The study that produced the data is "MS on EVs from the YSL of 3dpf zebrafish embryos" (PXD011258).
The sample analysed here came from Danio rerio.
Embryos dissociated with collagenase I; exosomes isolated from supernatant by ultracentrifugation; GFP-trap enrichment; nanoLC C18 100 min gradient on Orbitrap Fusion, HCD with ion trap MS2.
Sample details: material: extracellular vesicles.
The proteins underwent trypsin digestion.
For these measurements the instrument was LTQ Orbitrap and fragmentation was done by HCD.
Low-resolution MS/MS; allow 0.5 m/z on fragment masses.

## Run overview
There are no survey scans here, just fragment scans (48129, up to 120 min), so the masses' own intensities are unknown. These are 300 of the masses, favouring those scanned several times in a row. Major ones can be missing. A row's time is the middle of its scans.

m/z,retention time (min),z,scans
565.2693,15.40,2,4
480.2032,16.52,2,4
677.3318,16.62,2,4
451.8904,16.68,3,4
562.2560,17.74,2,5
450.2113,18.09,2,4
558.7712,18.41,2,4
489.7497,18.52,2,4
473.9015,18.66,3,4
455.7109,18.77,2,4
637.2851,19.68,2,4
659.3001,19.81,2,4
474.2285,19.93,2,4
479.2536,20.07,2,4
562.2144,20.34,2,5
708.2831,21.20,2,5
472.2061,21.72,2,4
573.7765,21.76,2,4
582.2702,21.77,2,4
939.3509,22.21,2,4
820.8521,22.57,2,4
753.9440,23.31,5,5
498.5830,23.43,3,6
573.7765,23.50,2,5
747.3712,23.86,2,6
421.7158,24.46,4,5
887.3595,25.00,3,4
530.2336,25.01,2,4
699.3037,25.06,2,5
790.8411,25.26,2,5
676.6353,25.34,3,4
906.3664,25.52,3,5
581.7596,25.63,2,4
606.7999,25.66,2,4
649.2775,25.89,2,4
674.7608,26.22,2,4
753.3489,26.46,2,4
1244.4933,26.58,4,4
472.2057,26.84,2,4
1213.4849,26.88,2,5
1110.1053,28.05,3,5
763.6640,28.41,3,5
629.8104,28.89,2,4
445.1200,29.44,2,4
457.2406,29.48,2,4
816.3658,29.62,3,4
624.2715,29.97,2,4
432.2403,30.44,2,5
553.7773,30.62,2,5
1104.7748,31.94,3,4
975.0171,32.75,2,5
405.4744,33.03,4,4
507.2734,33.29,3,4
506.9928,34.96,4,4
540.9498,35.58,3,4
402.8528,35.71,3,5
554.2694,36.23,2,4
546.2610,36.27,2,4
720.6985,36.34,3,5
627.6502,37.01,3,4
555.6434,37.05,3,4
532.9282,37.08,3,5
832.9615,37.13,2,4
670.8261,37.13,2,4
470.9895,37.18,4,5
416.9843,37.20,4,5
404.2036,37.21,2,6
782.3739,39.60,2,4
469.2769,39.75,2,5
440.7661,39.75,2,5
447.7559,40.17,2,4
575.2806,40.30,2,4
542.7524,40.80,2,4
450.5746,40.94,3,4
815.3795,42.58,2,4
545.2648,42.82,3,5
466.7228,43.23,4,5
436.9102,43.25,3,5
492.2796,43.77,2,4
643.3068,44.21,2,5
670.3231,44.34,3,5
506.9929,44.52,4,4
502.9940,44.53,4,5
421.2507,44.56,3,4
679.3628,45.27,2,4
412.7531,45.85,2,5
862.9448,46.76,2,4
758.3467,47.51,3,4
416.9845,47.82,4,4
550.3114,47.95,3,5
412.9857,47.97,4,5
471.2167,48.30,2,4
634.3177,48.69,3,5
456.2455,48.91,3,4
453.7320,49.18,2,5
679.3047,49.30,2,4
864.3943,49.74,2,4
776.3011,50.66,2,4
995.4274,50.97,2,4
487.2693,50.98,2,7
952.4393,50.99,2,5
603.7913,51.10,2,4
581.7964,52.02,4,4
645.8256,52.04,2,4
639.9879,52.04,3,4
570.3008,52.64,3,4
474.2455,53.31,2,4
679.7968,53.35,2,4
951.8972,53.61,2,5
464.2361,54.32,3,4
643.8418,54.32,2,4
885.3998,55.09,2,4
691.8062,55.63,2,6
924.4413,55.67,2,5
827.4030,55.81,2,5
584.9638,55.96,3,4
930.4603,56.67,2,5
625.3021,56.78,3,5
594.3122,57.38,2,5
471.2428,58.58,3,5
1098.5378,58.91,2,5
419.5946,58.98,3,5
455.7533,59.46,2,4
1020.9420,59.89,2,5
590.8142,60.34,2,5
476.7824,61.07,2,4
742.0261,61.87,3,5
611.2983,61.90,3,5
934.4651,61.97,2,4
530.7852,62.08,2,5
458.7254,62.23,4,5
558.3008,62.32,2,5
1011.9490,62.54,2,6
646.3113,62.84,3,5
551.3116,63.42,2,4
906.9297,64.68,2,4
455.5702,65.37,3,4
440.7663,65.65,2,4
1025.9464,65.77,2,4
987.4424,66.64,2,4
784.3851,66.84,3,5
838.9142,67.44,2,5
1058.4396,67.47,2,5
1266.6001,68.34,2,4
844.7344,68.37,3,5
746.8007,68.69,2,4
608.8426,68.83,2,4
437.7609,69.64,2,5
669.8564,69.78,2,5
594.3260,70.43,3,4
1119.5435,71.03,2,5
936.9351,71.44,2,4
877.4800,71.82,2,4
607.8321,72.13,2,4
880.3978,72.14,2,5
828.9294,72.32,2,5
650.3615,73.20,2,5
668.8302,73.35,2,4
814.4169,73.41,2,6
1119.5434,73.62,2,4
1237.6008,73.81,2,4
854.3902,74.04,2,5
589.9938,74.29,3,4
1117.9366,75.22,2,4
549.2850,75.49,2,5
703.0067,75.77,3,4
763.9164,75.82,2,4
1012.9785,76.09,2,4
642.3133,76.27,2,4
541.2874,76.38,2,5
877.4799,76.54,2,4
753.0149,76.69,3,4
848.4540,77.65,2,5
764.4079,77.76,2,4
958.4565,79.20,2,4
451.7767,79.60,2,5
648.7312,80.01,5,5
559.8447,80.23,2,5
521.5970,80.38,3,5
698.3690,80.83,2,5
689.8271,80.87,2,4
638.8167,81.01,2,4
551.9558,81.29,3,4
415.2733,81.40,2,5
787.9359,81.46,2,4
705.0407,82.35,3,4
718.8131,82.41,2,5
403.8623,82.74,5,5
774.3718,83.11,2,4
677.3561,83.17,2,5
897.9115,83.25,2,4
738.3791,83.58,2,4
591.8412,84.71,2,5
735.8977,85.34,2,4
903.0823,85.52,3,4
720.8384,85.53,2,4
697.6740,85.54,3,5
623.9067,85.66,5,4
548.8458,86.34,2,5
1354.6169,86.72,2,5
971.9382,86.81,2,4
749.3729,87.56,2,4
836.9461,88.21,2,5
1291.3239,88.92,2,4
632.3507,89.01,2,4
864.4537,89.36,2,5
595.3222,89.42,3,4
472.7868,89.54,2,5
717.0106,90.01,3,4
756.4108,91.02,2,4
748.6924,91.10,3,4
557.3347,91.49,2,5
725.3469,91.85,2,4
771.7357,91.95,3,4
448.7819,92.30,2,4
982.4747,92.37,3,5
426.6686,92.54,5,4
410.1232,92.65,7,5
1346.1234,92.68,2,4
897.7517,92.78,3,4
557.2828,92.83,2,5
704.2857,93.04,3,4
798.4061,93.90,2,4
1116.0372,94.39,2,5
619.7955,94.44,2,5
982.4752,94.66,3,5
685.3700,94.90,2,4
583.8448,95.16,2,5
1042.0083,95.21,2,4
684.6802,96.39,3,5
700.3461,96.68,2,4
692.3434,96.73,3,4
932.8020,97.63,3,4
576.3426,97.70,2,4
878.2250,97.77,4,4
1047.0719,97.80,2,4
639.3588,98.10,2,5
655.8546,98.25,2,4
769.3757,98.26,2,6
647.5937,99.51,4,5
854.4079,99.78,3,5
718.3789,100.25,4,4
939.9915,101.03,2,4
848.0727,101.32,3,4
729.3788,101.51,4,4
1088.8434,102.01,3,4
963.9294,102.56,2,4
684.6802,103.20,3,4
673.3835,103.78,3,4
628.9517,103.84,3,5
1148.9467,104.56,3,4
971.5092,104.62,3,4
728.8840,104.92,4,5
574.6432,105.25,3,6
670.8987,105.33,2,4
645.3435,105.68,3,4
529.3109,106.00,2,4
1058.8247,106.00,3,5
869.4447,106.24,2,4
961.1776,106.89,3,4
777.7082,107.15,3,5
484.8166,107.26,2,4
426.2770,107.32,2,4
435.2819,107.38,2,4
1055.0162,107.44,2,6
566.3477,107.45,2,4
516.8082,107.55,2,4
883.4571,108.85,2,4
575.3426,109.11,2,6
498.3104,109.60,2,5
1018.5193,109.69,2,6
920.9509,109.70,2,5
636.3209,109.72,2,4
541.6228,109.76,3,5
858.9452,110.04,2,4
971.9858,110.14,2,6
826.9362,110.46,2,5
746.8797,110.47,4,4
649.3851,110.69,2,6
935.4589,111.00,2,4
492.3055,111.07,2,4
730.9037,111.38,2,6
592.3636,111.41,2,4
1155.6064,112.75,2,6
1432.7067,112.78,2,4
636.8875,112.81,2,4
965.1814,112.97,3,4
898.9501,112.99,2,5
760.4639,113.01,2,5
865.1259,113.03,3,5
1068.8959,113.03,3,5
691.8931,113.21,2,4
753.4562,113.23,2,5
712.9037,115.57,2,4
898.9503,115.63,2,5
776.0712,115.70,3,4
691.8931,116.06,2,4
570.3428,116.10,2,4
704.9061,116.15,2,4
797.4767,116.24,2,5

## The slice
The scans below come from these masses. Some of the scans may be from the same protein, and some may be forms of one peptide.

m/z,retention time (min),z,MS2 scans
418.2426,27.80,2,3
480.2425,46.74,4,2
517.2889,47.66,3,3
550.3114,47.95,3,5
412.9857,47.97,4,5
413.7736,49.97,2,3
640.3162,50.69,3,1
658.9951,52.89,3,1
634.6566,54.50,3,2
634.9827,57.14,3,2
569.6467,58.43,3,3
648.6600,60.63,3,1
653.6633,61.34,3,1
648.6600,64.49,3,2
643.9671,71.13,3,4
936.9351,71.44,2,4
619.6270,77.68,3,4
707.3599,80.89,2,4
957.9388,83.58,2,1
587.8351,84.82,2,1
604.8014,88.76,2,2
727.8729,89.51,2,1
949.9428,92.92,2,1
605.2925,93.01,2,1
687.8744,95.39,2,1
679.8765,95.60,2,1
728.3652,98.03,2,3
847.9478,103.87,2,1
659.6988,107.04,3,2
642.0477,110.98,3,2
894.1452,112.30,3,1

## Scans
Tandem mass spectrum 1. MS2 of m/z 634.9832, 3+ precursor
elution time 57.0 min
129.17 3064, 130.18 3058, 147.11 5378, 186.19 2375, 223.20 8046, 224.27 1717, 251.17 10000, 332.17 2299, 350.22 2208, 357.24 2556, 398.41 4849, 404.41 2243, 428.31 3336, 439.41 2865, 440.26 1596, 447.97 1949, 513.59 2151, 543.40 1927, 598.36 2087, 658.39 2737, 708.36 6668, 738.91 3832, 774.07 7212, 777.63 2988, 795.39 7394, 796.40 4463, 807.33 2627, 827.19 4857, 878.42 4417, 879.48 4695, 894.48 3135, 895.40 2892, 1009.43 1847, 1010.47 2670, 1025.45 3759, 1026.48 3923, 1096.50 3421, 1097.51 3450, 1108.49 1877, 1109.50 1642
Peak annotations:
129.17: y1-H2O
147.11: y1
223.20: a2
251.17: b2
332.17: b3-H2O
350.22: b3
357.24: y3
398.41: y7 2+
404.41: b7 2+
428.31: y4
447.97: y8 2+
513.59: y9 2+
543.40: y5
598.36: y11 2+
658.39: y6
708.36: b6
774.07: b14 2+
777.63: y14 2+
795.39: y7
796.40: y7 isotope
807.33: b7
827.19: y15 2+
878.42: b8
894.48: y8
1009.43: b9
1025.45: y9
1096.50: y10
1108.49: b10
1109.50: b10 isotope
Matches: {"HLVENN(deam)VAMVHDDAPLK": "low", "HLVEN(deam)NVAMVHDDAPLK": "very low"}
The site of the modification is ambiguous.

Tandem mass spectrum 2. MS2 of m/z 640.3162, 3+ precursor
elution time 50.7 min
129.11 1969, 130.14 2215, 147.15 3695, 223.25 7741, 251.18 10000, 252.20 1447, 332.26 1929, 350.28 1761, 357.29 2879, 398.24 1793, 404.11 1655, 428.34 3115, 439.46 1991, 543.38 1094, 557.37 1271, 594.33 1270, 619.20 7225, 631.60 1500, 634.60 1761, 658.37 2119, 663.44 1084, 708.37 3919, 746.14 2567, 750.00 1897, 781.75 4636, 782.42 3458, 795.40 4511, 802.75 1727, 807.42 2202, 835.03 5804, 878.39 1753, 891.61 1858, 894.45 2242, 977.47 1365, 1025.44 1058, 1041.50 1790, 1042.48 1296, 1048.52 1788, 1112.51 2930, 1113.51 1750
Peak annotations:
129.11: y1-H2O
130.14: y1-NH3
147.15: y1
223.25: a2
251.18: b2
332.26: b3-H2O
350.28: b3
357.29: y3
398.24: y7 2+
428.34: y4
543.38: y5
594.33: b5
631.60: b11 2+
634.60: p-H2O 3+
658.37: y6
663.44: y12 2+
708.37: b6
781.75: b14 2+
795.40: y7
807.42: b7
835.03: y15 2+
891.61: y16 2+
894.45: y8
1025.44: b9
1041.50: y9
1042.48: y9 isotope
1112.51: y10
1113.51: y10 isotope
Matches: {"HLVEN(deam)NVAM(ox)VHDDAPLK": "high", "HLVENN(deam)VAM(ox)VHDDAPLK": "very low"}
The site of the modification is ambiguous.

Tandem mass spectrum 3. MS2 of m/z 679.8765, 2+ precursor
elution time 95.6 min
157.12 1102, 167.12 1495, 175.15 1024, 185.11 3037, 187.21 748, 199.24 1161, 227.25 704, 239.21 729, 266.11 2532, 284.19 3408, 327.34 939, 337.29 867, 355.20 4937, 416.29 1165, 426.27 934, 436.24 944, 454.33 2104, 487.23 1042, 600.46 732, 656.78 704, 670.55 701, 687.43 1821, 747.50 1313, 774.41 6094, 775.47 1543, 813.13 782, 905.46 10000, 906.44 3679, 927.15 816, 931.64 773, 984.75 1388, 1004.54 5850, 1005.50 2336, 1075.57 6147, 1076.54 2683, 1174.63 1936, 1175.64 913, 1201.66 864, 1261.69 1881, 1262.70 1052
Peak annotations:
157.12: a2 or y1-H2O
167.12: b2-H2O
175.15: y1
185.11: b2
266.11: b3-H2O
284.19: b3
327.34: a4
337.29: b4-H2O
355.20: b4
416.29: y4
426.27: a5
436.24: b5-H2O
454.33: b5
487.23: y5
600.46: y6
687.43: y7
774.41: y8
775.47: y8 isotope
905.46: y9
906.44: y9 isotope
1004.54: y10
1005.50: y10 isotope
1075.57: y11
1076.54: y11 isotope
1174.63: y12
1175.64: y12 isotope
1261.69: y13
1262.70: y13 isotope
Matches: {"PSVAVMSSLAGALR": "very high"}

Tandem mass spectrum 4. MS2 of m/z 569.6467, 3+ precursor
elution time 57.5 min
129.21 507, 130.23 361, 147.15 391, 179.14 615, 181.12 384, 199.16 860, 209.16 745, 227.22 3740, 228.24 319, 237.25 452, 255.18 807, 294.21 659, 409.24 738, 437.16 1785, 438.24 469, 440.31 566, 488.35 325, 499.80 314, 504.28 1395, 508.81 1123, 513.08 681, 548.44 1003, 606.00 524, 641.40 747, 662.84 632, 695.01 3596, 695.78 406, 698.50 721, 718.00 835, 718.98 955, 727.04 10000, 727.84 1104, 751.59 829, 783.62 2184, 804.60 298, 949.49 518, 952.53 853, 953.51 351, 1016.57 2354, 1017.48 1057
Peak annotations:
129.21: y1-H2O
147.15: y1
227.22: a2
237.25: b2-H2O
255.18: b2
409.24: b4-NH3
499.80: y9-H2O 2+
504.28: y4
508.81: y9 2+
606.00: y11 2+
641.40: y12 2+
718.00: y14-H2O 2+
727.04: y14 2+
783.62: y15 2+
1016.57: y9
1017.48: y9 isotope
Matches: {"(ac)-VLGNAGHPSSLKPIM(ox)K": "moderate"}

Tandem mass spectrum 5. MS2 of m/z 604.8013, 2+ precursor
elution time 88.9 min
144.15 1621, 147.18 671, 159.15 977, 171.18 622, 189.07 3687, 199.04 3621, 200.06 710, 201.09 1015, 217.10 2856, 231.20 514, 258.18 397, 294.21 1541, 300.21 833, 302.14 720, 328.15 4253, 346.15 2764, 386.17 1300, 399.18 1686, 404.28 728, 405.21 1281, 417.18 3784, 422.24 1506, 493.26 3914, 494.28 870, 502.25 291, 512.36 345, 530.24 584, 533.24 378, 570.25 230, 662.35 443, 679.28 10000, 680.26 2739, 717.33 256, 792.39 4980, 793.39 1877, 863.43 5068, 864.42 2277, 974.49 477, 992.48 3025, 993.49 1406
Peak annotations:
147.18: y1
159.15: immonium W
189.07: a2
199.04: b2-H2O
217.10: b2
294.21: y2
328.15: b3-H2O
346.15: b3
399.18: b4-H2O
404.28: y3-H2O
405.21: y3-NH3
417.18: b4
422.24: y3
493.26: y4
494.28: y4 isotope
502.25: a5
512.36: b5-H2O
530.24: b5
662.35: y5-NH3
679.28: y5
680.26: y5 isotope
792.39: y6
793.39: y6 isotope
863.43: y7
864.42: y7 isotope
974.49: y8-H2O
992.48: y8
993.49: y8 isotope
Matches: {"DTEAIWAQFK": "very high"}

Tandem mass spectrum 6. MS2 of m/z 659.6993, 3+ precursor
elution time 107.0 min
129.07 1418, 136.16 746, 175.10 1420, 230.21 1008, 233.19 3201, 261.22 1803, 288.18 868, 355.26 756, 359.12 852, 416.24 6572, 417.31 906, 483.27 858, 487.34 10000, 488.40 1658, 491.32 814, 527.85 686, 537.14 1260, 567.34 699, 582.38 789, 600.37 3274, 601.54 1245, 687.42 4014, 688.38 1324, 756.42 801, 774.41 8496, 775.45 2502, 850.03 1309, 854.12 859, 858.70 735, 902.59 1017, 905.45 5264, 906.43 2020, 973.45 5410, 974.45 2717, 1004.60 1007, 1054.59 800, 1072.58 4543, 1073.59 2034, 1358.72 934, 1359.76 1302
Against scan 3, the neutral mass is about 618.34 Da heavier. Shared peaks include that scan's y1, y4, y6, y7, y8, y9 and y10. Moved by the same mass: scan 3's b4 to 973.45 (b9 here), b5 to 1072.58 (b10 here).
Peak annotations:
175.10: y1
233.19: a2
261.22: b2
288.18: y2
359.12: y3 or b6 2+
416.24: y4
417.31: y4 isotope
487.34: y5 or b9 2+
491.32: b4
527.85: b10-H2O 2+
537.14: b10 2+
582.38: y6-H2O
600.37: y6
601.54: y6 isotope
687.42: y7
688.38: y7 isotope
756.42: y8-H2O
774.41: y8
850.03: y17-H2O 2+
905.45: y9
906.43: y9 isotope
973.45: b9
974.45: b9 isotope
1004.60: y10
1054.59: b10-H2O
1072.58: b10
1073.59: b10 isotope
1358.72: y14
1359.76: b13-H2O
Matches: {"LFETKPSVAVMSSLAGALR": "very high"}

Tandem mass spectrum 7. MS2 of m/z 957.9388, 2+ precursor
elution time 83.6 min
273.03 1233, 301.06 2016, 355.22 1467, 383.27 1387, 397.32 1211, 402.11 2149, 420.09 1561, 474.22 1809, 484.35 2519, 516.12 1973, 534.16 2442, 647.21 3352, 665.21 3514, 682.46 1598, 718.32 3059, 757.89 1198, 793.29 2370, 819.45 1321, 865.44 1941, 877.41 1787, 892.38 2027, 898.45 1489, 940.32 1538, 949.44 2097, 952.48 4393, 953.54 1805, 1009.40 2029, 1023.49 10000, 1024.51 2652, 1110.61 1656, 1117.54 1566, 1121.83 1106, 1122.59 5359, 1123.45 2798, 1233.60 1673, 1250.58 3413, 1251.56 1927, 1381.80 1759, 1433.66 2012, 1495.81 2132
Peak annotations:
301.06: b2-H2O
397.32: y3
402.11: b3-H2O
420.09: b3
484.35: y4
516.12: b4-H2O
534.16: b4
647.21: b5-H2O or y5
665.21: b5
682.46: y12-H2O 2+
718.32: y6
793.29: b6
865.44: y7
892.38: b7
952.48: y8
953.54: y8 isotope
1023.49: y9
1024.51: y9 isotope
1122.59: y10
1123.45: y10 isotope
1233.60: y11-NH3
1250.58: y11
1251.56: y11 isotope
1381.80: y12
1495.81: y13
Matches: {"(ac)-M(ox)ETNMQVASFAYSHIK": "high"}

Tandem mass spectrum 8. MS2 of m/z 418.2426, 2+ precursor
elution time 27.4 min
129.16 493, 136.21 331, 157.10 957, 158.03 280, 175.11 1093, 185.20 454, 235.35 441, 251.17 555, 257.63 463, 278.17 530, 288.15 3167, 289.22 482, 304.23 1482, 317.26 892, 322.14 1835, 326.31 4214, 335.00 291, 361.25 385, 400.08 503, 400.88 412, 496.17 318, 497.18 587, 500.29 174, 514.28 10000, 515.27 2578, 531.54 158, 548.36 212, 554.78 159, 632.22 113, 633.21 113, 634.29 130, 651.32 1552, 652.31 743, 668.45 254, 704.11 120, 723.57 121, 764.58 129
Peak annotations:
157.10: a2 or y1-H2O
175.11: y1
185.20: b2
257.63: y4 2+
288.15: y2
304.23: b3-H2O
317.26: y5-H2O 2+
322.14: b3
326.31: y5 2+
496.17: y4-H2O
497.18: y4-NH3
514.28: y4
515.27: y4 isotope
548.36: b5
651.32: y5
652.31: y5 isotope
Matches: {"ALHPELR": "very high"}

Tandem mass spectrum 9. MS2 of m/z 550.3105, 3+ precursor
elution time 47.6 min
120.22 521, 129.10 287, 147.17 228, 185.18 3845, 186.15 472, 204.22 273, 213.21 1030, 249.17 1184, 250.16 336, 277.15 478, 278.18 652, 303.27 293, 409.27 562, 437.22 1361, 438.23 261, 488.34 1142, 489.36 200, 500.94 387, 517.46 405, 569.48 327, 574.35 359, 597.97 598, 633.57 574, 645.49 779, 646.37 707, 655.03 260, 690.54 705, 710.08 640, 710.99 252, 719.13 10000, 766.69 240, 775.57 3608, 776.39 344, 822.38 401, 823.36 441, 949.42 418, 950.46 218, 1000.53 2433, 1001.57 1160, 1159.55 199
Peak annotations:
129.10: y1-H2O
147.17: y1
185.18: a2
213.21: b2
278.18: y2
437.22: b5-H2O
488.34: y4
489.36: y4 isotope
500.94: y9 2+
569.48: y10 2+
597.97: y11 2+
633.57: y12 2+
690.54: y13 2+
710.08: y14-H2O 2+
719.13: y14 2+
775.57: y15 2+
1000.53: y9
1001.57: y9 isotope
Matches: {"VLGNAGHPSSLKPIMK": "very high"}

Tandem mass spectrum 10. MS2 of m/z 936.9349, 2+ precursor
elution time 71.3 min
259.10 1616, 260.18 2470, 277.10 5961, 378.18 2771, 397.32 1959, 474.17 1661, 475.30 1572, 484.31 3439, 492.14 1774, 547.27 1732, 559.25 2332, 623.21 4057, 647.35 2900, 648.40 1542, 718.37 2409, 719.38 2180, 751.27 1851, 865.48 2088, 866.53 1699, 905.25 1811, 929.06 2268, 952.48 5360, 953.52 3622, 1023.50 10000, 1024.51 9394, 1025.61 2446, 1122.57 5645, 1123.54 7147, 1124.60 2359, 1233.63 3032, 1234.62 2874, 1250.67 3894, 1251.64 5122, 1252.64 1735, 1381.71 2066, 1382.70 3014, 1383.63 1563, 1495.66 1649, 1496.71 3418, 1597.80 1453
Compared with scan 7, this peptide measures about 42.01 Da lighter. Recurring here: that scan's y6, y7, y8, y9, y10, y11, y12 and y13. Moved by the same mass: scan 7's b3 to 378.18, b4 to 492.14, b5 to 623.21, b6 to 751.27.
Peak annotations:
259.10: b2-H2O
260.18: y2
277.10: b2
378.18: b3
397.32: y3
474.17: b4-H2O
484.31: y4
492.14: b4
623.21: b5
647.35: y5
648.40: y5 isotope
718.37: y6
751.27: b6
865.48: y7
952.48: y8
953.52: y8 isotope
1023.50: y9
1122.57: y10
1233.63: y11-NH3
1234.62: y11-NH3 isotope
1250.67: y11
1381.71: y12
1495.66: y13
Matches: {"M(ox)ETNMQVASFAYSHIK": "very high"}

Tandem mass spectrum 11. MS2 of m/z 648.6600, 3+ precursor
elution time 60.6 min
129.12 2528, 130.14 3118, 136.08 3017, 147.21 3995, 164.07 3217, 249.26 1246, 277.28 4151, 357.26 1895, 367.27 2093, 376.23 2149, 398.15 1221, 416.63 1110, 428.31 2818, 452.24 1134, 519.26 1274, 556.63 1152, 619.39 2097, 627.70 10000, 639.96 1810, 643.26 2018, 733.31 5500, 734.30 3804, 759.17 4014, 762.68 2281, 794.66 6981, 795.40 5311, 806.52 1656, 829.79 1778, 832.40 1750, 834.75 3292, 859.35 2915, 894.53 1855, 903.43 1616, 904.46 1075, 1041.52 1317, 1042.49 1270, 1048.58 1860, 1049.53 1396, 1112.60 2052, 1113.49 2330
Relative to scan 2, this peptide measures about 25.03 Da heavier. Shared peaks include scan 2's y3, y4, y7, y7 2+, y8, y9, y10 and y15 2+. Shifted by that mass, divided by the ion's charge: that scan's b5 to 619.39, b6 to 733.31, b7 to 832.40, b14 2+ to 794.66.
Peak annotations:
129.12: y1-H2O
130.14: y1-NH3 or b2-H2O 2+
136.08: a1
147.21: y1
164.07: b1
249.26: a2
277.28: b2
357.26: y3
367.27: b6 2+
376.23: b3
398.15: y7 2+
416.63: b7 2+
428.31: y4
452.24: b8 2+
619.39: b5
733.31: b6
759.17: b13 2+
794.66: b14 2+
795.40: y7
832.40: b7
834.75: y15 2+
894.53: y8
903.43: b8
904.46: b8 isotope
1041.52: y9
1112.60: y10
Matches: {"(+26)-HLVENNVAM(ox)VHDDAPLK": "moderate"}

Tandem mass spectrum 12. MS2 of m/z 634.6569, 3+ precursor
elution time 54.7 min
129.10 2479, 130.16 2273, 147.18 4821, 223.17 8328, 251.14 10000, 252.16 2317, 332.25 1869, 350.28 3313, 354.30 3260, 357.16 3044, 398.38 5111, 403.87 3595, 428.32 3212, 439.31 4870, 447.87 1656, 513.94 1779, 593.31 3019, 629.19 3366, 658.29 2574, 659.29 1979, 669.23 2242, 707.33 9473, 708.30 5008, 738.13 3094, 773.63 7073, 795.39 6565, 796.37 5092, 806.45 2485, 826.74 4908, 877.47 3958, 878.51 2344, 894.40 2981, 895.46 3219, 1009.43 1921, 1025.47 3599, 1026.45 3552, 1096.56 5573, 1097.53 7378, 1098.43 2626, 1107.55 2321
Compared with scan 2, this peptide measures about 16.98 Da lighter. The peaks in common include scan 2's b3, y1, y3, y4, y6, y7, y7 2+ and y8. Shifted by that mass, divided by the ion's charge: that scan's b14 2+ to 773.63, y15 2+ to 826.74.
Peak annotations:
129.10: y1-H2O
147.18: y1
223.17: a2
251.14: b2
332.25: b3-H2O
350.28: b3
354.30: b6 2+
357.16: y3
398.38: y7 2+
403.87: b7 2+
428.32: y4
439.31: b8 2+
447.87: y8 2+
593.31: b5
658.29: y6
707.33: b6
708.30: b6 isotope
738.13: b13 2+
773.63: b14 2+
795.39: y7
806.45: b7
826.74: y15 2+
877.47: b8
894.40: y8
1025.47: y9
1096.56: y10
1107.55: b10
Matches: {"HLVENNVAMVHDDAPLK": "very high"}

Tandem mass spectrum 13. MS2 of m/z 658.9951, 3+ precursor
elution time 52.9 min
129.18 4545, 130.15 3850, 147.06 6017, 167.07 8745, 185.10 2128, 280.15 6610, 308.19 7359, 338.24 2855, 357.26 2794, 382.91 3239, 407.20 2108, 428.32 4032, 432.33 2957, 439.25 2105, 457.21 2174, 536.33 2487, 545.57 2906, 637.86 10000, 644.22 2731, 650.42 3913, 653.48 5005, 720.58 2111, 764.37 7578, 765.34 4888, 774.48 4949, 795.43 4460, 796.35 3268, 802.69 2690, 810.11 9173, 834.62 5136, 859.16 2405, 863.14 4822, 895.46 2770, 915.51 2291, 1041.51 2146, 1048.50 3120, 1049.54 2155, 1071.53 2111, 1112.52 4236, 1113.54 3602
Compared with scan 2, the neutral mass is about 56.04 Da heavier. The peaks in common include that scan's y1, y3, y4, y7, y9, y10 and y15 2+. Shifted by that mass, divided by the ion's charge: that scan's b5 to 650.42, b6 to 764.37, b14 2+ to 810.11.
Peak annotations:
129.18: y1-H2O
147.06: y1
167.07: a1
280.15: a2
308.19: b2
357.26: y3
382.91: b6 2+
407.20: b3
428.32: y4
432.33: b7 2+
536.33: b4
650.42: b5
720.58: y13 2+
764.37: b6
765.34: b6 isotope
774.48: b13 2+
795.43: y7
810.11: b14 2+
834.62: y15 2+
1041.51: y9
1112.52: y10
1113.54: y10 isotope
Matches: {"H(cam)LVENNVAM(ox)VHDDAPLK": "low", "(cam)-HLVENNVAM(ox)VHDDAPLK": "very low"}
The site of the modification is ambiguous.

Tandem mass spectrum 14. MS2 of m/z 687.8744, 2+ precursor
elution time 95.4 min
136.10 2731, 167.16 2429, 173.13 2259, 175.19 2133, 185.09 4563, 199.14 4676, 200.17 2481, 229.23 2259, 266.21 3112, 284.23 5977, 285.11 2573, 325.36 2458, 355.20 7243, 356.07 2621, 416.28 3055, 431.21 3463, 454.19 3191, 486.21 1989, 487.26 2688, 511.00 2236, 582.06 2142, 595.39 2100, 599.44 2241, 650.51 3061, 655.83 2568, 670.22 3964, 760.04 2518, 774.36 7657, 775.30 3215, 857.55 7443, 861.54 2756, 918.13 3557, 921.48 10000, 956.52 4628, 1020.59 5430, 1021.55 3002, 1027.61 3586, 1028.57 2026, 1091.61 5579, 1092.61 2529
Against scan 3, the neutral mass is about 16.00 Da heavier. Recurring here: scan 3's b2, b3, b4, b5, y1, y4, y5 and y8. Moved by the same mass: that scan's y9 to 921.48, y10 to 1020.59, y11 to 1091.61.
Peak annotations:
167.16: b2-H2O
175.19: y1
185.09: b2
266.21: b3-H2O
284.23: b3
355.20: b4
416.28: y4
454.19: b5
487.26: y5
511.00: y10 2+
774.36: y8
921.48: y9
1020.59: y10
1021.55: y10 isotope
1091.61: y11
1092.61: y11 isotope
Matches: {"PSVAVM(ox)SSLAGALR": "very high"}

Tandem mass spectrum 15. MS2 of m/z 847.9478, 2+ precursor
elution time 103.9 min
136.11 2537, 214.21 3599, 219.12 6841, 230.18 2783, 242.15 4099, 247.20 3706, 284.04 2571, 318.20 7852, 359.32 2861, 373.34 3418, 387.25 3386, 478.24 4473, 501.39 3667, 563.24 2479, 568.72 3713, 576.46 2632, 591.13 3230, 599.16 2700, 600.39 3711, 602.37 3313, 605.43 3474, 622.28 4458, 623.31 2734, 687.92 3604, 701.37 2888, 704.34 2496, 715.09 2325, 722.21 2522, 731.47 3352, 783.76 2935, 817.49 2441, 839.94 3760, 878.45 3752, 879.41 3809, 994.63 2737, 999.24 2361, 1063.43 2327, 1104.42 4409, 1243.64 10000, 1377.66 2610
Peak annotations:
219.12: a2
230.18: b2-NH3
247.20: b2
318.20: b3
373.34: y4
478.24: b4
501.39: y5
563.24: a5
602.37: y6
701.37: b12-H2O 2+
704.34: b6
731.47: y7
817.49: b7
878.45: y8
1377.66: y12
Matches: {"M(ox)VAC(cam)ILLFETKPSVA": "very high"}

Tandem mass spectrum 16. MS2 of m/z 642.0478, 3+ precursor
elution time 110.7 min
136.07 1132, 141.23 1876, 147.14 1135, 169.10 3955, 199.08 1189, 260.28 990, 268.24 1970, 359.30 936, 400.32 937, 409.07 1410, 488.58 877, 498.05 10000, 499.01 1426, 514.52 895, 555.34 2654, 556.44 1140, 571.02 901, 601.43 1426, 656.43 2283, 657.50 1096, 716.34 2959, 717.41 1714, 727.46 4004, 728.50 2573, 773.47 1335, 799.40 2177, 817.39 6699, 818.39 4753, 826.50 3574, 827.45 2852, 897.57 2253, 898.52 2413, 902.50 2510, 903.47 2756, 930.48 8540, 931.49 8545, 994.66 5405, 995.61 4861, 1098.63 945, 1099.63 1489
Peak annotations:
147.14: y1
260.28: y2
359.30: y3
498.05: y10 2+
514.52: b8 2+
555.34: y5
556.44: y5 isotope
601.43: b4
656.43: y6
657.50: y6 isotope
716.34: b5
717.41: b5 isotope
727.46: y7
799.40: b6-H2O
817.39: b6
826.50: y8
897.57: y9
902.50: a7
930.48: b7
994.66: y10
1098.63: b9
Matches: {"RW(diox)LLDTLPAVATPVVLK": "high"}

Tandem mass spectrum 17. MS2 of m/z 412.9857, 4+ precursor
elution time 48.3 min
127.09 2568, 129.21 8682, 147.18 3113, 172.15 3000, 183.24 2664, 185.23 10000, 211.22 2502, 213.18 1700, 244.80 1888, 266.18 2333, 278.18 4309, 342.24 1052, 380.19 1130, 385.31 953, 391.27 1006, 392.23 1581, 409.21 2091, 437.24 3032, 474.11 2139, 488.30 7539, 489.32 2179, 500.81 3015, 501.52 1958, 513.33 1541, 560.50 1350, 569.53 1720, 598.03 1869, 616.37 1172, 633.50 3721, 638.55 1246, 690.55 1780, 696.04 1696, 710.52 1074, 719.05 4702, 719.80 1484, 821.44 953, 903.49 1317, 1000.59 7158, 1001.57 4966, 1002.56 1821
The same neutral mass as scan 9, at another charge. Recurring here: that scan's y4, y9, y9 2+, y10 2+, y11 2+, y12 2+, y13 2+ and y14 2+.
Peak annotations:
129.21: y1-H2O
147.18: y1
185.23: a2
213.18: b2
244.80: y4 2+
278.18: y2
380.19: y10 3+
391.27: y3
437.24: b5-H2O
488.30: y4
489.32: y4 isotope
500.81: y9 2+
560.50: y10-H2O 2+
569.53: y10 2+
598.03: y11 2+
616.37: y5
633.50: y12 2+
690.55: y13 2+
719.05: y14 2+
903.49: y8
1000.59: y9
1001.57: y9 isotope
Matches: {"VLGNAGHPSSLKPIMK": "very high"}

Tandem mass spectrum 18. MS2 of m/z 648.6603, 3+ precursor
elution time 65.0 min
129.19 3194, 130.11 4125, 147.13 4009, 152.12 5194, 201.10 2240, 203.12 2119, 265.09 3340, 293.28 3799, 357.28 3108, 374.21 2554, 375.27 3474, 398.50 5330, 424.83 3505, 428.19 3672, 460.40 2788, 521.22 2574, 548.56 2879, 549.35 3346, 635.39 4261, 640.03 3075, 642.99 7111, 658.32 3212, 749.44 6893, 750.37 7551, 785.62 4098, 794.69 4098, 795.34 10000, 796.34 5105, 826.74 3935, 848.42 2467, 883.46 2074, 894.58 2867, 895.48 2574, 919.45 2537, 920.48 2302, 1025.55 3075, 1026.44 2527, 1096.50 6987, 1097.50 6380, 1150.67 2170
Peak annotations:
129.19: y1-H2O
147.13: y1
152.12: a1
265.09: a2
293.28: b2
357.28: y3
374.21: b3-H2O
375.27: b6 2+
398.50: y7 2+
424.83: b7 2+
428.19: y4
460.40: b8 2+
521.22: b4
548.56: y10 2+
635.39: b5
642.99: p-H2O 3+
658.32: y6
749.44: b6
794.69: b14 2+
795.34: y7
796.34: y7 isotope
826.74: y15 2+
848.42: b7
894.58: y8
919.45: b8
1025.55: y9
1026.44: y9 isotope
1096.50: y10
Matches: {"(ac)-HLVENNVAMVHDDAPLK": "low"}

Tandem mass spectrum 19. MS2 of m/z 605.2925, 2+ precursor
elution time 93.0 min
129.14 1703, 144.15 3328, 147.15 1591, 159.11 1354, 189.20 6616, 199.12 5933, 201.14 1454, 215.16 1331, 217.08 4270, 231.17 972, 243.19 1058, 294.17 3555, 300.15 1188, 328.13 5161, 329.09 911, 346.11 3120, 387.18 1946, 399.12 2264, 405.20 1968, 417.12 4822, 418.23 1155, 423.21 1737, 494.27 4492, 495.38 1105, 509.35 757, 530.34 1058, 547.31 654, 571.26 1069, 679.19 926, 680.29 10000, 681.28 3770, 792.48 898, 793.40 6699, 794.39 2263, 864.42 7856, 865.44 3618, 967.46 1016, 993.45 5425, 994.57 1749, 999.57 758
Relative to scan 5, this peptide measures about 0.98 Da heavier. Shared peaks include scan 5's b2, b3, b4, b5, y1 and y2.
Peak annotations:
129.14: y1-H2O
147.15: y1
159.11: immonium W
189.20: a2
199.12: b2-H2O
217.08: b2
294.17: y2
328.13: b3-H2O
346.11: b3
399.12: b4-H2O
405.20: y3-H2O
417.12: b4
418.23: b4 isotope
423.21: y3
494.27: y4
495.38: y4 isotope
530.34: b5
680.29: y5
681.28: y5 isotope
793.40: y6
794.39: y6 isotope
864.42: y7
865.44: y7 isotope
993.45: y8
994.57: y8 isotope
Matches: {"DTEAIWAQ(deam)FK": "very high"}

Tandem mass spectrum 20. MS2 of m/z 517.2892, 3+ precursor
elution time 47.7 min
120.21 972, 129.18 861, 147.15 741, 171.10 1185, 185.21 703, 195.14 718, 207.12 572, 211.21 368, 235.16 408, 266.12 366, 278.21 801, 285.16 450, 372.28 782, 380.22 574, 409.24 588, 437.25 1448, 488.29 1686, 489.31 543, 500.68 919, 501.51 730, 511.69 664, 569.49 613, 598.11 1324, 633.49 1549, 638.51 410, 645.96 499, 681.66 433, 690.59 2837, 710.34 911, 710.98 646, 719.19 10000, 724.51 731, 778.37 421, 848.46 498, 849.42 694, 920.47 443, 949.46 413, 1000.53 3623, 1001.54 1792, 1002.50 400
Compared with scan 9, this peptide measures about 99.06 Da lighter. Shared peaks include that scan's y4, y9, y9 2+, y10 2+, y11 2+, y12 2+, y13 2+ and y14 2+.
Peak annotations:
129.18: y1-H2O
147.15: y1
171.10: b2
278.21: y2
285.16: b3
409.24: y7 2+
488.29: y4
489.31: y4 isotope
500.68: y9 2+
569.49: y10 2+
598.11: y11 2+
633.49: y12 2+
690.59: y13 2+
710.34: y14-NH3 2+ or y14-H2O 2+
719.19: y14 2+
1000.53: y9
1001.54: y9 isotope
Matches: {"LGNAGHPSSLKPIMK": "very high"}

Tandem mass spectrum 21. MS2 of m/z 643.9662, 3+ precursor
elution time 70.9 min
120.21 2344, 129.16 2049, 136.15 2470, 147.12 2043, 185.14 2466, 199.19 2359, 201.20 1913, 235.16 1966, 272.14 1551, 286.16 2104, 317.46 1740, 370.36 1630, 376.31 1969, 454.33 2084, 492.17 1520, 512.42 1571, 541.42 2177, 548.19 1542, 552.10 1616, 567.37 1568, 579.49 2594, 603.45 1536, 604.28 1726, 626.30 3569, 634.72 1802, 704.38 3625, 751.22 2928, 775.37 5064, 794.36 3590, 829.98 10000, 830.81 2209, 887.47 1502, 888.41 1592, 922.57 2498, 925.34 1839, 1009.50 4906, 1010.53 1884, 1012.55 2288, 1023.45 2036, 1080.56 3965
Compared with scan 10, the neutral mass is about 57.02 Da heavier. The peaks in common include scan 10's b4 and b6. Shifted by that mass: that scan's y3 to 454.33, y4 to 541.42, y5 to 704.38, y6 to 775.37, y7 to 922.57.
Peak annotations:
120.21: immonium F
129.16: y1-H2O
136.15: immonium Y
147.12: y1
376.31: b6 2+
454.33: y3
492.17: b4
541.42: y4
552.10: y14 3+
704.38: y5
751.22: b6
775.37: y6
922.57: y7
1009.50: y8
1010.53: y8 isotope
1080.56: y9
Matches: {"M(ox)ETNMQVASFAYSH(cam)IK": "low", "METNM(ox)QVASFAYSH(cam)IK": "very low"}
The site of the modification is ambiguous.

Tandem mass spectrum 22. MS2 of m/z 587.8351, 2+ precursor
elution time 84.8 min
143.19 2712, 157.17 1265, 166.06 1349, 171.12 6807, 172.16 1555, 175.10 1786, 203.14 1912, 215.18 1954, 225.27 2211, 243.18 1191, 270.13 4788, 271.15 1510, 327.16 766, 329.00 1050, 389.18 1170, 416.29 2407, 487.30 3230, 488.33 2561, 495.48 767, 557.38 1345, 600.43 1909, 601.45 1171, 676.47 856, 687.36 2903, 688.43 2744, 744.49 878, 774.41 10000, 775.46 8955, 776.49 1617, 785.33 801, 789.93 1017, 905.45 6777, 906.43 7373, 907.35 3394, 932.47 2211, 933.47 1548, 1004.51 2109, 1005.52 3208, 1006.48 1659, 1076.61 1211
Compared with scan 3, this peptide measures about 184.08 Da lighter. The peaks in common include that scan's y1, y4, y5, y6, y7, y8, y9 and y10. Moved by the same mass: that scan's b4 to 171.12 (b2 here), b5 to 270.13 (b3 here).
Peak annotations:
143.19: a2
157.17: y1-H2O
171.12: b2
175.10: y1
270.13: b3
416.29: y4
487.30: y5
600.43: y6
687.36: y7
774.41: y8
905.45: y9
1004.51: y10
Matches: {"VAVMSSLAGALR": "very high"}

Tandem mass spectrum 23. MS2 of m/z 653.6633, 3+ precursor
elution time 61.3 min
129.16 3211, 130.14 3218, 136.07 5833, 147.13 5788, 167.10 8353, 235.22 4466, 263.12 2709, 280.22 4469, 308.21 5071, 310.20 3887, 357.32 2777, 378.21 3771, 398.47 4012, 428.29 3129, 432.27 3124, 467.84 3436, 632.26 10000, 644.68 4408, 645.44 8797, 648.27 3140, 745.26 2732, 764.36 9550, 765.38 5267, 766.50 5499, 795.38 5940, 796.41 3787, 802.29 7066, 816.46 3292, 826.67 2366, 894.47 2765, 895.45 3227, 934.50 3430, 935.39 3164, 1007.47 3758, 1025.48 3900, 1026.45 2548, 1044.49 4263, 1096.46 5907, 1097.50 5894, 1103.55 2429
Compared with scan 12, this peptide measures about 57.02 Da heavier. Recurring here: that scan's y1, y3, y4, y7, y8, y9, y10 and y15 2+. Moved by the same mass, divided by the ion's charge: that scan's b2 to 308.21, b6 to 764.36, b7 2+ to 432.27, b8 to 934.50, b8 2+ to 467.84.
Peak annotations:
147.13: y1
167.10: a1
263.12: y5-H2O 2+
280.22: a2
308.21: b2
357.32: y3
428.29: y4
432.27: b7 2+
467.84: b8 2+
632.26: b5-H2O
764.36: b6
765.38: b6 isotope
766.50: b13 2+
795.38: y7
796.41: y7 isotope
802.29: b14 2+
826.67: y15 2+
894.47: y8
934.50: b8
1025.48: y9
1026.45: y9 isotope
1096.46: y10
Matches: {"H(cam)LVENNVAMVHDDAPLK": "low", "(cam)-HLVENNVAMVHDDAPLK": "very low"}
The site of the modification is ambiguous.

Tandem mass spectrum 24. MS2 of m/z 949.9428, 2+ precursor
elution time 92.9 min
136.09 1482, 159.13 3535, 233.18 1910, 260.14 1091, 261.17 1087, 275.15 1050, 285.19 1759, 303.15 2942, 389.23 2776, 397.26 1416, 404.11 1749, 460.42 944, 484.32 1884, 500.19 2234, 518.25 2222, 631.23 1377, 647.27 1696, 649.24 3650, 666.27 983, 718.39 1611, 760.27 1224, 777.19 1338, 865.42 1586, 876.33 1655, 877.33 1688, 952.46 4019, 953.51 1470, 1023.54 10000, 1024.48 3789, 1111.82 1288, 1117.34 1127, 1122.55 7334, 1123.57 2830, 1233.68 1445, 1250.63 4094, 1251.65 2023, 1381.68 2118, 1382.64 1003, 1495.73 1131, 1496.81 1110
Compared with scan 10, the neutral mass is about 26.02 Da heavier. Recurring here: scan 10's y6, y7, y8, y9, y10, y11, y12 and y13. Moved by the same mass: scan 10's b2 to 303.15, b3 to 404.11, b4 to 518.25, b5 to 649.24, b6 to 777.19.
Peak annotations:
136.09: immonium Y
260.14: y2
275.15: a2
285.19: b2-H2O
303.15: b2
397.26: y3
404.11: b3
484.32: y4
500.19: b4-H2O
518.25: b4
631.23: b5-H2O
647.27: y5
649.24: b5
718.39: y6
760.27: b6-NH3
777.19: b6
865.42: y7
876.33: b7
952.46: y8
953.51: y8 isotope
1023.54: y9
1024.48: y9 isotope
1122.55: y10
1123.57: y10 isotope
1233.68: y11-NH3
1250.63: y11
1251.65: y11 isotope
1381.68: y12
1382.64: y12 isotope
1495.73: y13
1496.81: y13 isotope
Matches: {"(+26)-M(ox)ETNMQVASFAYSHIK": "high"}

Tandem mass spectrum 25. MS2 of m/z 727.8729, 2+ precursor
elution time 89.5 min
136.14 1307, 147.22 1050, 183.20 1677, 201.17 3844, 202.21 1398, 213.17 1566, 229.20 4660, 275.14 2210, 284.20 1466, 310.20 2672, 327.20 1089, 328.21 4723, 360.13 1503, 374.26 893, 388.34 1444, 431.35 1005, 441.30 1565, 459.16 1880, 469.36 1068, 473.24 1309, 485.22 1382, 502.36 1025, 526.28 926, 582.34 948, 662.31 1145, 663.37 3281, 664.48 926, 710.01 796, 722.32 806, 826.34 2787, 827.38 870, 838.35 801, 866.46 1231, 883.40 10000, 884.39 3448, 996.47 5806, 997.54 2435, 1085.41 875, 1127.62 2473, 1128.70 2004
Peak annotations: none made
Matches: unknown

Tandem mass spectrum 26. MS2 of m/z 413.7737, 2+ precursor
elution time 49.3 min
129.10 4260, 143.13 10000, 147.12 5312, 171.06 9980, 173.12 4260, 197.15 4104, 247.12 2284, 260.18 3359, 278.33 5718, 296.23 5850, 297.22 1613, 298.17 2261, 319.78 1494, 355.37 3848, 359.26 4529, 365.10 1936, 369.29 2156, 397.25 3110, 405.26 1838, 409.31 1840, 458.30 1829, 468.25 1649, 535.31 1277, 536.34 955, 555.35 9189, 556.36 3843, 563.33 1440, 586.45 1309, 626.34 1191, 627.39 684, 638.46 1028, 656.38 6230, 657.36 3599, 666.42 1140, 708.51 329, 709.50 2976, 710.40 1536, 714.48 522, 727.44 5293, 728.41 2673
Relative to scan 16, the neutral mass is about 1097.59 Da lighter. Shared peaks include scan 16's y1, y2, y3, y5, y6 and y7.
Peak annotations:
129.10: y1-H2O
143.13: a2
147.12: y1
171.06: b2
260.18: y2
278.33: y5 2+
359.26: y3
369.29: b4
458.30: y4
468.25: b5
555.35: y5
556.36: y5 isotope
638.46: y6-H2O
656.38: y6
709.50: y7-H2O
727.44: y7
728.41: y7 isotope
Matches: {"VATPVVLK": "very high"}

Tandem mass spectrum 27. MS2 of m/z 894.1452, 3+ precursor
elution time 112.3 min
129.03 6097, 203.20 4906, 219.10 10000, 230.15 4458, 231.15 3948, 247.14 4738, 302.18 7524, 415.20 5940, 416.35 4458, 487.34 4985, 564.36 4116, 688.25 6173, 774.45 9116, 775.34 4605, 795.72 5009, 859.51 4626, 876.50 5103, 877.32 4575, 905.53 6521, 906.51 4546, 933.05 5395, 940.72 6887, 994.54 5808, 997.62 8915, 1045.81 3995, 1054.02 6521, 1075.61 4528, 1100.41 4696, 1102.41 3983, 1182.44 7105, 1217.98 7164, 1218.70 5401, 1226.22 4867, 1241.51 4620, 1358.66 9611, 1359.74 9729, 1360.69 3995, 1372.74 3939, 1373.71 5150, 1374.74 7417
Peak annotations:
203.20: a2
302.18: b3
487.34: y5
688.25: y14 2+ or b6
774.45: y8
775.34: y8 isotope
795.72: b14 2+
940.72: y18 2+
1054.02: y20 2+
1374.74: y14
Matches: {"MVAC(cam)ILLFETKPSVAVM(ox)SSLAGALR": "low", "M(ox)VAC(cam)ILLFETKPSVAVMSSLAGALR": "very low"}
The site of the modification is ambiguous.

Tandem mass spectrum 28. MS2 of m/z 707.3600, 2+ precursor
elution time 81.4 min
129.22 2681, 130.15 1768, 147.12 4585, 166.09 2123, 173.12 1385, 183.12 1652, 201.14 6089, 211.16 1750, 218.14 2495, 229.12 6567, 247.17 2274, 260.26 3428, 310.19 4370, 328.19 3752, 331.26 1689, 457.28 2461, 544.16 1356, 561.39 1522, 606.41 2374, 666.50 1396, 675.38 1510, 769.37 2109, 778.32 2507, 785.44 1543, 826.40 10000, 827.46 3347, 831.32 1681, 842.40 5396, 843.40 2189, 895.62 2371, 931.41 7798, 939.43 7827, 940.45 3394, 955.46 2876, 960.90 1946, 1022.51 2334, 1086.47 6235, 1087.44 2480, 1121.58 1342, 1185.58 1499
Peak annotations:
147.12: y1
201.14: a2
211.16: b2-H2O
218.14: y2
229.12: b2
310.19: b3-H2O
328.19: b3
331.26: y3
457.28: b4-H2O
606.41: y6
769.37: y7
826.40: y8
827.46: y8 isotope
939.43: y9
940.45: y9 isotope
1086.47: y10
1087.44: y10 isotope
1185.58: y11
Matches: {"EVVM(ox)LGYGSMIAK": "very high"}

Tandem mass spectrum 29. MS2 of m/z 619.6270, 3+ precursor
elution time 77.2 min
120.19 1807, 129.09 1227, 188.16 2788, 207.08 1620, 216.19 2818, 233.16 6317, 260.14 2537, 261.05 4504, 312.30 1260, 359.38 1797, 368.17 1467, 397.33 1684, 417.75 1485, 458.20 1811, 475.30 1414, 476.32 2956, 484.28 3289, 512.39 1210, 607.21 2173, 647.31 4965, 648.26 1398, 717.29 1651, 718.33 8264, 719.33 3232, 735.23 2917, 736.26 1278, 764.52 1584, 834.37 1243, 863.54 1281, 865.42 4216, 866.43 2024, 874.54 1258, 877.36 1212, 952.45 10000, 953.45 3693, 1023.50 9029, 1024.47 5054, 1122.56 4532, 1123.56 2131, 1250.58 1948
Compared with scan 10, the neutral mass is about 16.00 Da lighter. The peaks in common include scan 10's y4, y5, y6, y7, y8, y9, y10 and y11. Moved by the same mass: scan 10's b2 to 261.05, b5 to 607.21, b6 to 735.23.
Peak annotations:
120.19: immonium F
129.09: y1-H2O
233.16: a2
260.14: y2
261.05: b2
397.33: y3
417.75: y11 3+ or b7 2+
458.20: b4-H2O
484.28: y4
512.39: y9 2+
607.21: b5
647.31: y5
648.26: y5 isotope
717.29: b6-H2O
718.33: y6
719.33: y6 isotope
735.23: b6
736.26: b6 isotope
834.37: b7
863.54: y15 2+
865.42: y7
866.43: y7 isotope
952.45: y8
953.45: y8 isotope
1023.50: y9
1024.47: y9 isotope
1122.56: y10
1123.56: y10 isotope
1250.58: y11
Matches: {"METNMQVASFAYSHIK": "very high"}

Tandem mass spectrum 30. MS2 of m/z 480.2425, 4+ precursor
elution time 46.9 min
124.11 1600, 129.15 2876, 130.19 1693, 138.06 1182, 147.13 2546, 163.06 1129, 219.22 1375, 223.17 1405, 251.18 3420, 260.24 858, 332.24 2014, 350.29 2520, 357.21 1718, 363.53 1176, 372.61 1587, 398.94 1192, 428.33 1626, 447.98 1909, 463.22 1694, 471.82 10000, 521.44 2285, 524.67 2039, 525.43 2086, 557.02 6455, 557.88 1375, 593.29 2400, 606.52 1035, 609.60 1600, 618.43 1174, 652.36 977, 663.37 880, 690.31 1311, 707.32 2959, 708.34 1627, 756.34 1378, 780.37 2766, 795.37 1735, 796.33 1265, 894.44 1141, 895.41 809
Compared with scan 2, the neutral mass is about 0.99 Da lighter. Recurring here: scan 2's b2, b3, y1, y3, y4, y7, y8 and y12 2+.
Peak annotations:
129.15: y1-H2O
147.13: y1
223.17: a2
251.18: b2
260.24: y2
332.24: b3-H2O
350.29: b3
357.21: y3
428.33: y4
447.98: y8 2+
521.44: y9 2+
557.02: y10 2+
593.29: b5
606.52: y11 2+
663.37: y12 2+
690.31: b6-NH3
707.32: b6
708.34: b6 isotope
795.37: y7
894.44: y8
895.41: y8 isotope
Matches: {"HLVENNVAM(ox)VHDDAPLK": "very high"}

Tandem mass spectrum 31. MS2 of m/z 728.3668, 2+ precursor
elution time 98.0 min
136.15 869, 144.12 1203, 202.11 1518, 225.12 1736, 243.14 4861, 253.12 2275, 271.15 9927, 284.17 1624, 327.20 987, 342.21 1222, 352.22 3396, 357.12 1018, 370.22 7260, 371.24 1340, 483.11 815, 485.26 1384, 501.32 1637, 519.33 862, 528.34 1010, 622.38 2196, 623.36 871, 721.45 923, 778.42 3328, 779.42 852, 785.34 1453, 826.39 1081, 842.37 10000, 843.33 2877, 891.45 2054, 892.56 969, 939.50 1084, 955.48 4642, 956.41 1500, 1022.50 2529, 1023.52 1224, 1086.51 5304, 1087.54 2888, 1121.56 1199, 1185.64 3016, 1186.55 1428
Against scan 28, the neutral mass is about 42.01 Da heavier. The peaks in common include scan 28's y10 and y11. Moved by the same mass: scan 28's b2 to 271.15, b3 to 370.22.
Peak annotations:
136.15: immonium Y
144.12: a1
243.14: a2
253.12: b2-H2O
271.15: b2
342.21: a3
352.22: b3-H2O
370.22: b3
371.24: b3 isotope
483.11: b4-H2O
501.32: b4
622.38: y6
623.36: y6 isotope
785.34: y7
842.37: y8
843.33: y8 isotope
891.45: b8
892.56: b8 isotope
955.48: y9
956.41: y9 isotope
1086.51: y10
1087.54: y10 isotope
1185.64: y11
1186.55: y11 isotope
Matches: {"(ac)-EVVMLGYGSM(ox)IAK": "moderate"}

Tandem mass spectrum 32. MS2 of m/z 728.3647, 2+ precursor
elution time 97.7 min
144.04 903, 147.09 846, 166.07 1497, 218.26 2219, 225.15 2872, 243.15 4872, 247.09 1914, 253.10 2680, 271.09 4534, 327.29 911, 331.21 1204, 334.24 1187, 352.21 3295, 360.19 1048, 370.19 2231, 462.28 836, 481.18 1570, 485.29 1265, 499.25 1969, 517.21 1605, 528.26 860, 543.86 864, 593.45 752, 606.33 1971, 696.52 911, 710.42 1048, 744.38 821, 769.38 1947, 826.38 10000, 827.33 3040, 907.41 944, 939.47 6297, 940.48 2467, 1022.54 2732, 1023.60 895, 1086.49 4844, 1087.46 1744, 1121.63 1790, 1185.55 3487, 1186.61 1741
Peak annotations:
144.04: a1
147.09: y1
218.26: y2
243.15: a2
253.10: b2-H2O
271.09: b2
331.21: y3
352.21: b3-H2O
370.19: b3
462.28: y4
499.25: b4-H2O
517.21: b4
543.86: y10 2+
593.45: y11 2+
606.33: y6
769.38: y7
826.38: y8
827.33: y8 isotope
907.41: b8
939.47: y9
940.48: y9 isotope
1086.49: y10
1087.46: y10 isotope
1185.55: y11
1186.61: y11 isotope
Matches: {"(ac)-EVVM(ox)LGYGSMIAK": "very low"}

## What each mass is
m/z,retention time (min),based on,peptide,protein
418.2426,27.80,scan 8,ALHPELR,vtg2
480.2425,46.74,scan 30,HLVENNVAM(ox)VHDDAPLK,vtg2
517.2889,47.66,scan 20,LGNAGHPSSLKPIMK,vtg2
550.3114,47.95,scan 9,VLGNAGHPSSLKPIMK,vtg2
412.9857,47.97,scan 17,VLGNAGHPSSLKPIMK,vtg2
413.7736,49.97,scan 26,VATPVVLK,vtg2
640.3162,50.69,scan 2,HLVEN(deam)NVAM(ox)VHDDAPLK (site uncertain),vtg2
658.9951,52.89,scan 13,H(cam)LVENNVAM(ox)VHDDAPLK (uncertain),"vtg2, if the peptide is right"
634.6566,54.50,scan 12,HLVENNVAMVHDDAPLK,vtg2
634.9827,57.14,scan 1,HLVENN(deam)VAMVHDDAPLK (site uncertain),vtg2
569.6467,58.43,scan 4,(ac)-VLGNAGHPSSLKPIM(ox)K (uncertain),"vtg2, if the peptide is right"
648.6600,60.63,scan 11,(+26)-HLVENNVAM(ox)VHDDAPLK (uncertain),"vtg2, if the peptide is right"
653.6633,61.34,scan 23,H(cam)LVENNVAMVHDDAPLK (uncertain),"vtg2, if the peptide is right"
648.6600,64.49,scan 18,(ac)-HLVENNVAMVHDDAPLK (only a guess),"vtg2, if the peptide is right"
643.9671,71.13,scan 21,M(ox)ETNMQVASFAYSH(cam)IK (uncertain),"vtg2, if the peptide is right"
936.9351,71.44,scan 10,M(ox)ETNMQVASFAYSHIK,vtg2
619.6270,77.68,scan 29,METNMQVASFAYSHIK,vtg2
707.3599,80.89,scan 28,EVVM(ox)LGYGSMIAK,vtg2
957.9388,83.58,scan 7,(ac)-M(ox)ETNMQVASFAYSHIK,vtg2
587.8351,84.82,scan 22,VAVMSSLAGALR,vtg2
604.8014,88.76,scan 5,DTEAIWAQFK,vtg2
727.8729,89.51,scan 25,unknown,-
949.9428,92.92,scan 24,(+26)-M(ox)ETNMQVASFAYSHIK,vtg2
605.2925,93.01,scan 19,DTEAIWAQ(deam)FK,vtg2
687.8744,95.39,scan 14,PSVAVM(ox)SSLAGALR,vtg2
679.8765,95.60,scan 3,PSVAVMSSLAGALR,vtg2
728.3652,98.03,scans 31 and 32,(ac)-EVVMLGYGSM(ox)IAK (uncertain),"vtg2, if the peptide is right"
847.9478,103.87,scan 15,M(ox)VAC(cam)ILLFETKPSVA,vtg2
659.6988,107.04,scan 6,LFETKPSVAVMSSLAGALR,vtg2
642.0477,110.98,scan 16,RW(diox)LLDTLPAVATPVVLK,vtg2
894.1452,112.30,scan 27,MVAC(cam)ILLFETKPSVAVM(ox)SSLAGALR (site uncertain),vtg2

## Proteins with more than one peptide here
- Scans 1, 2, 3, 5, 6, 7, 8, 9, 10, 12, 14, 15, 16, 17, 19, 20, 22, 24, 26, 27, 28, 29 and 30: 14 peptides of Vitellogenin 2 (vtg2, Q1MTC4). These scans cover residues 316-332, 347-356, 363-379, 433-445, 483-498 and 545-592 of its 1631 residues. Scans 4, 11, 13, 18, 21, 23, 31 and 32 may belong here too.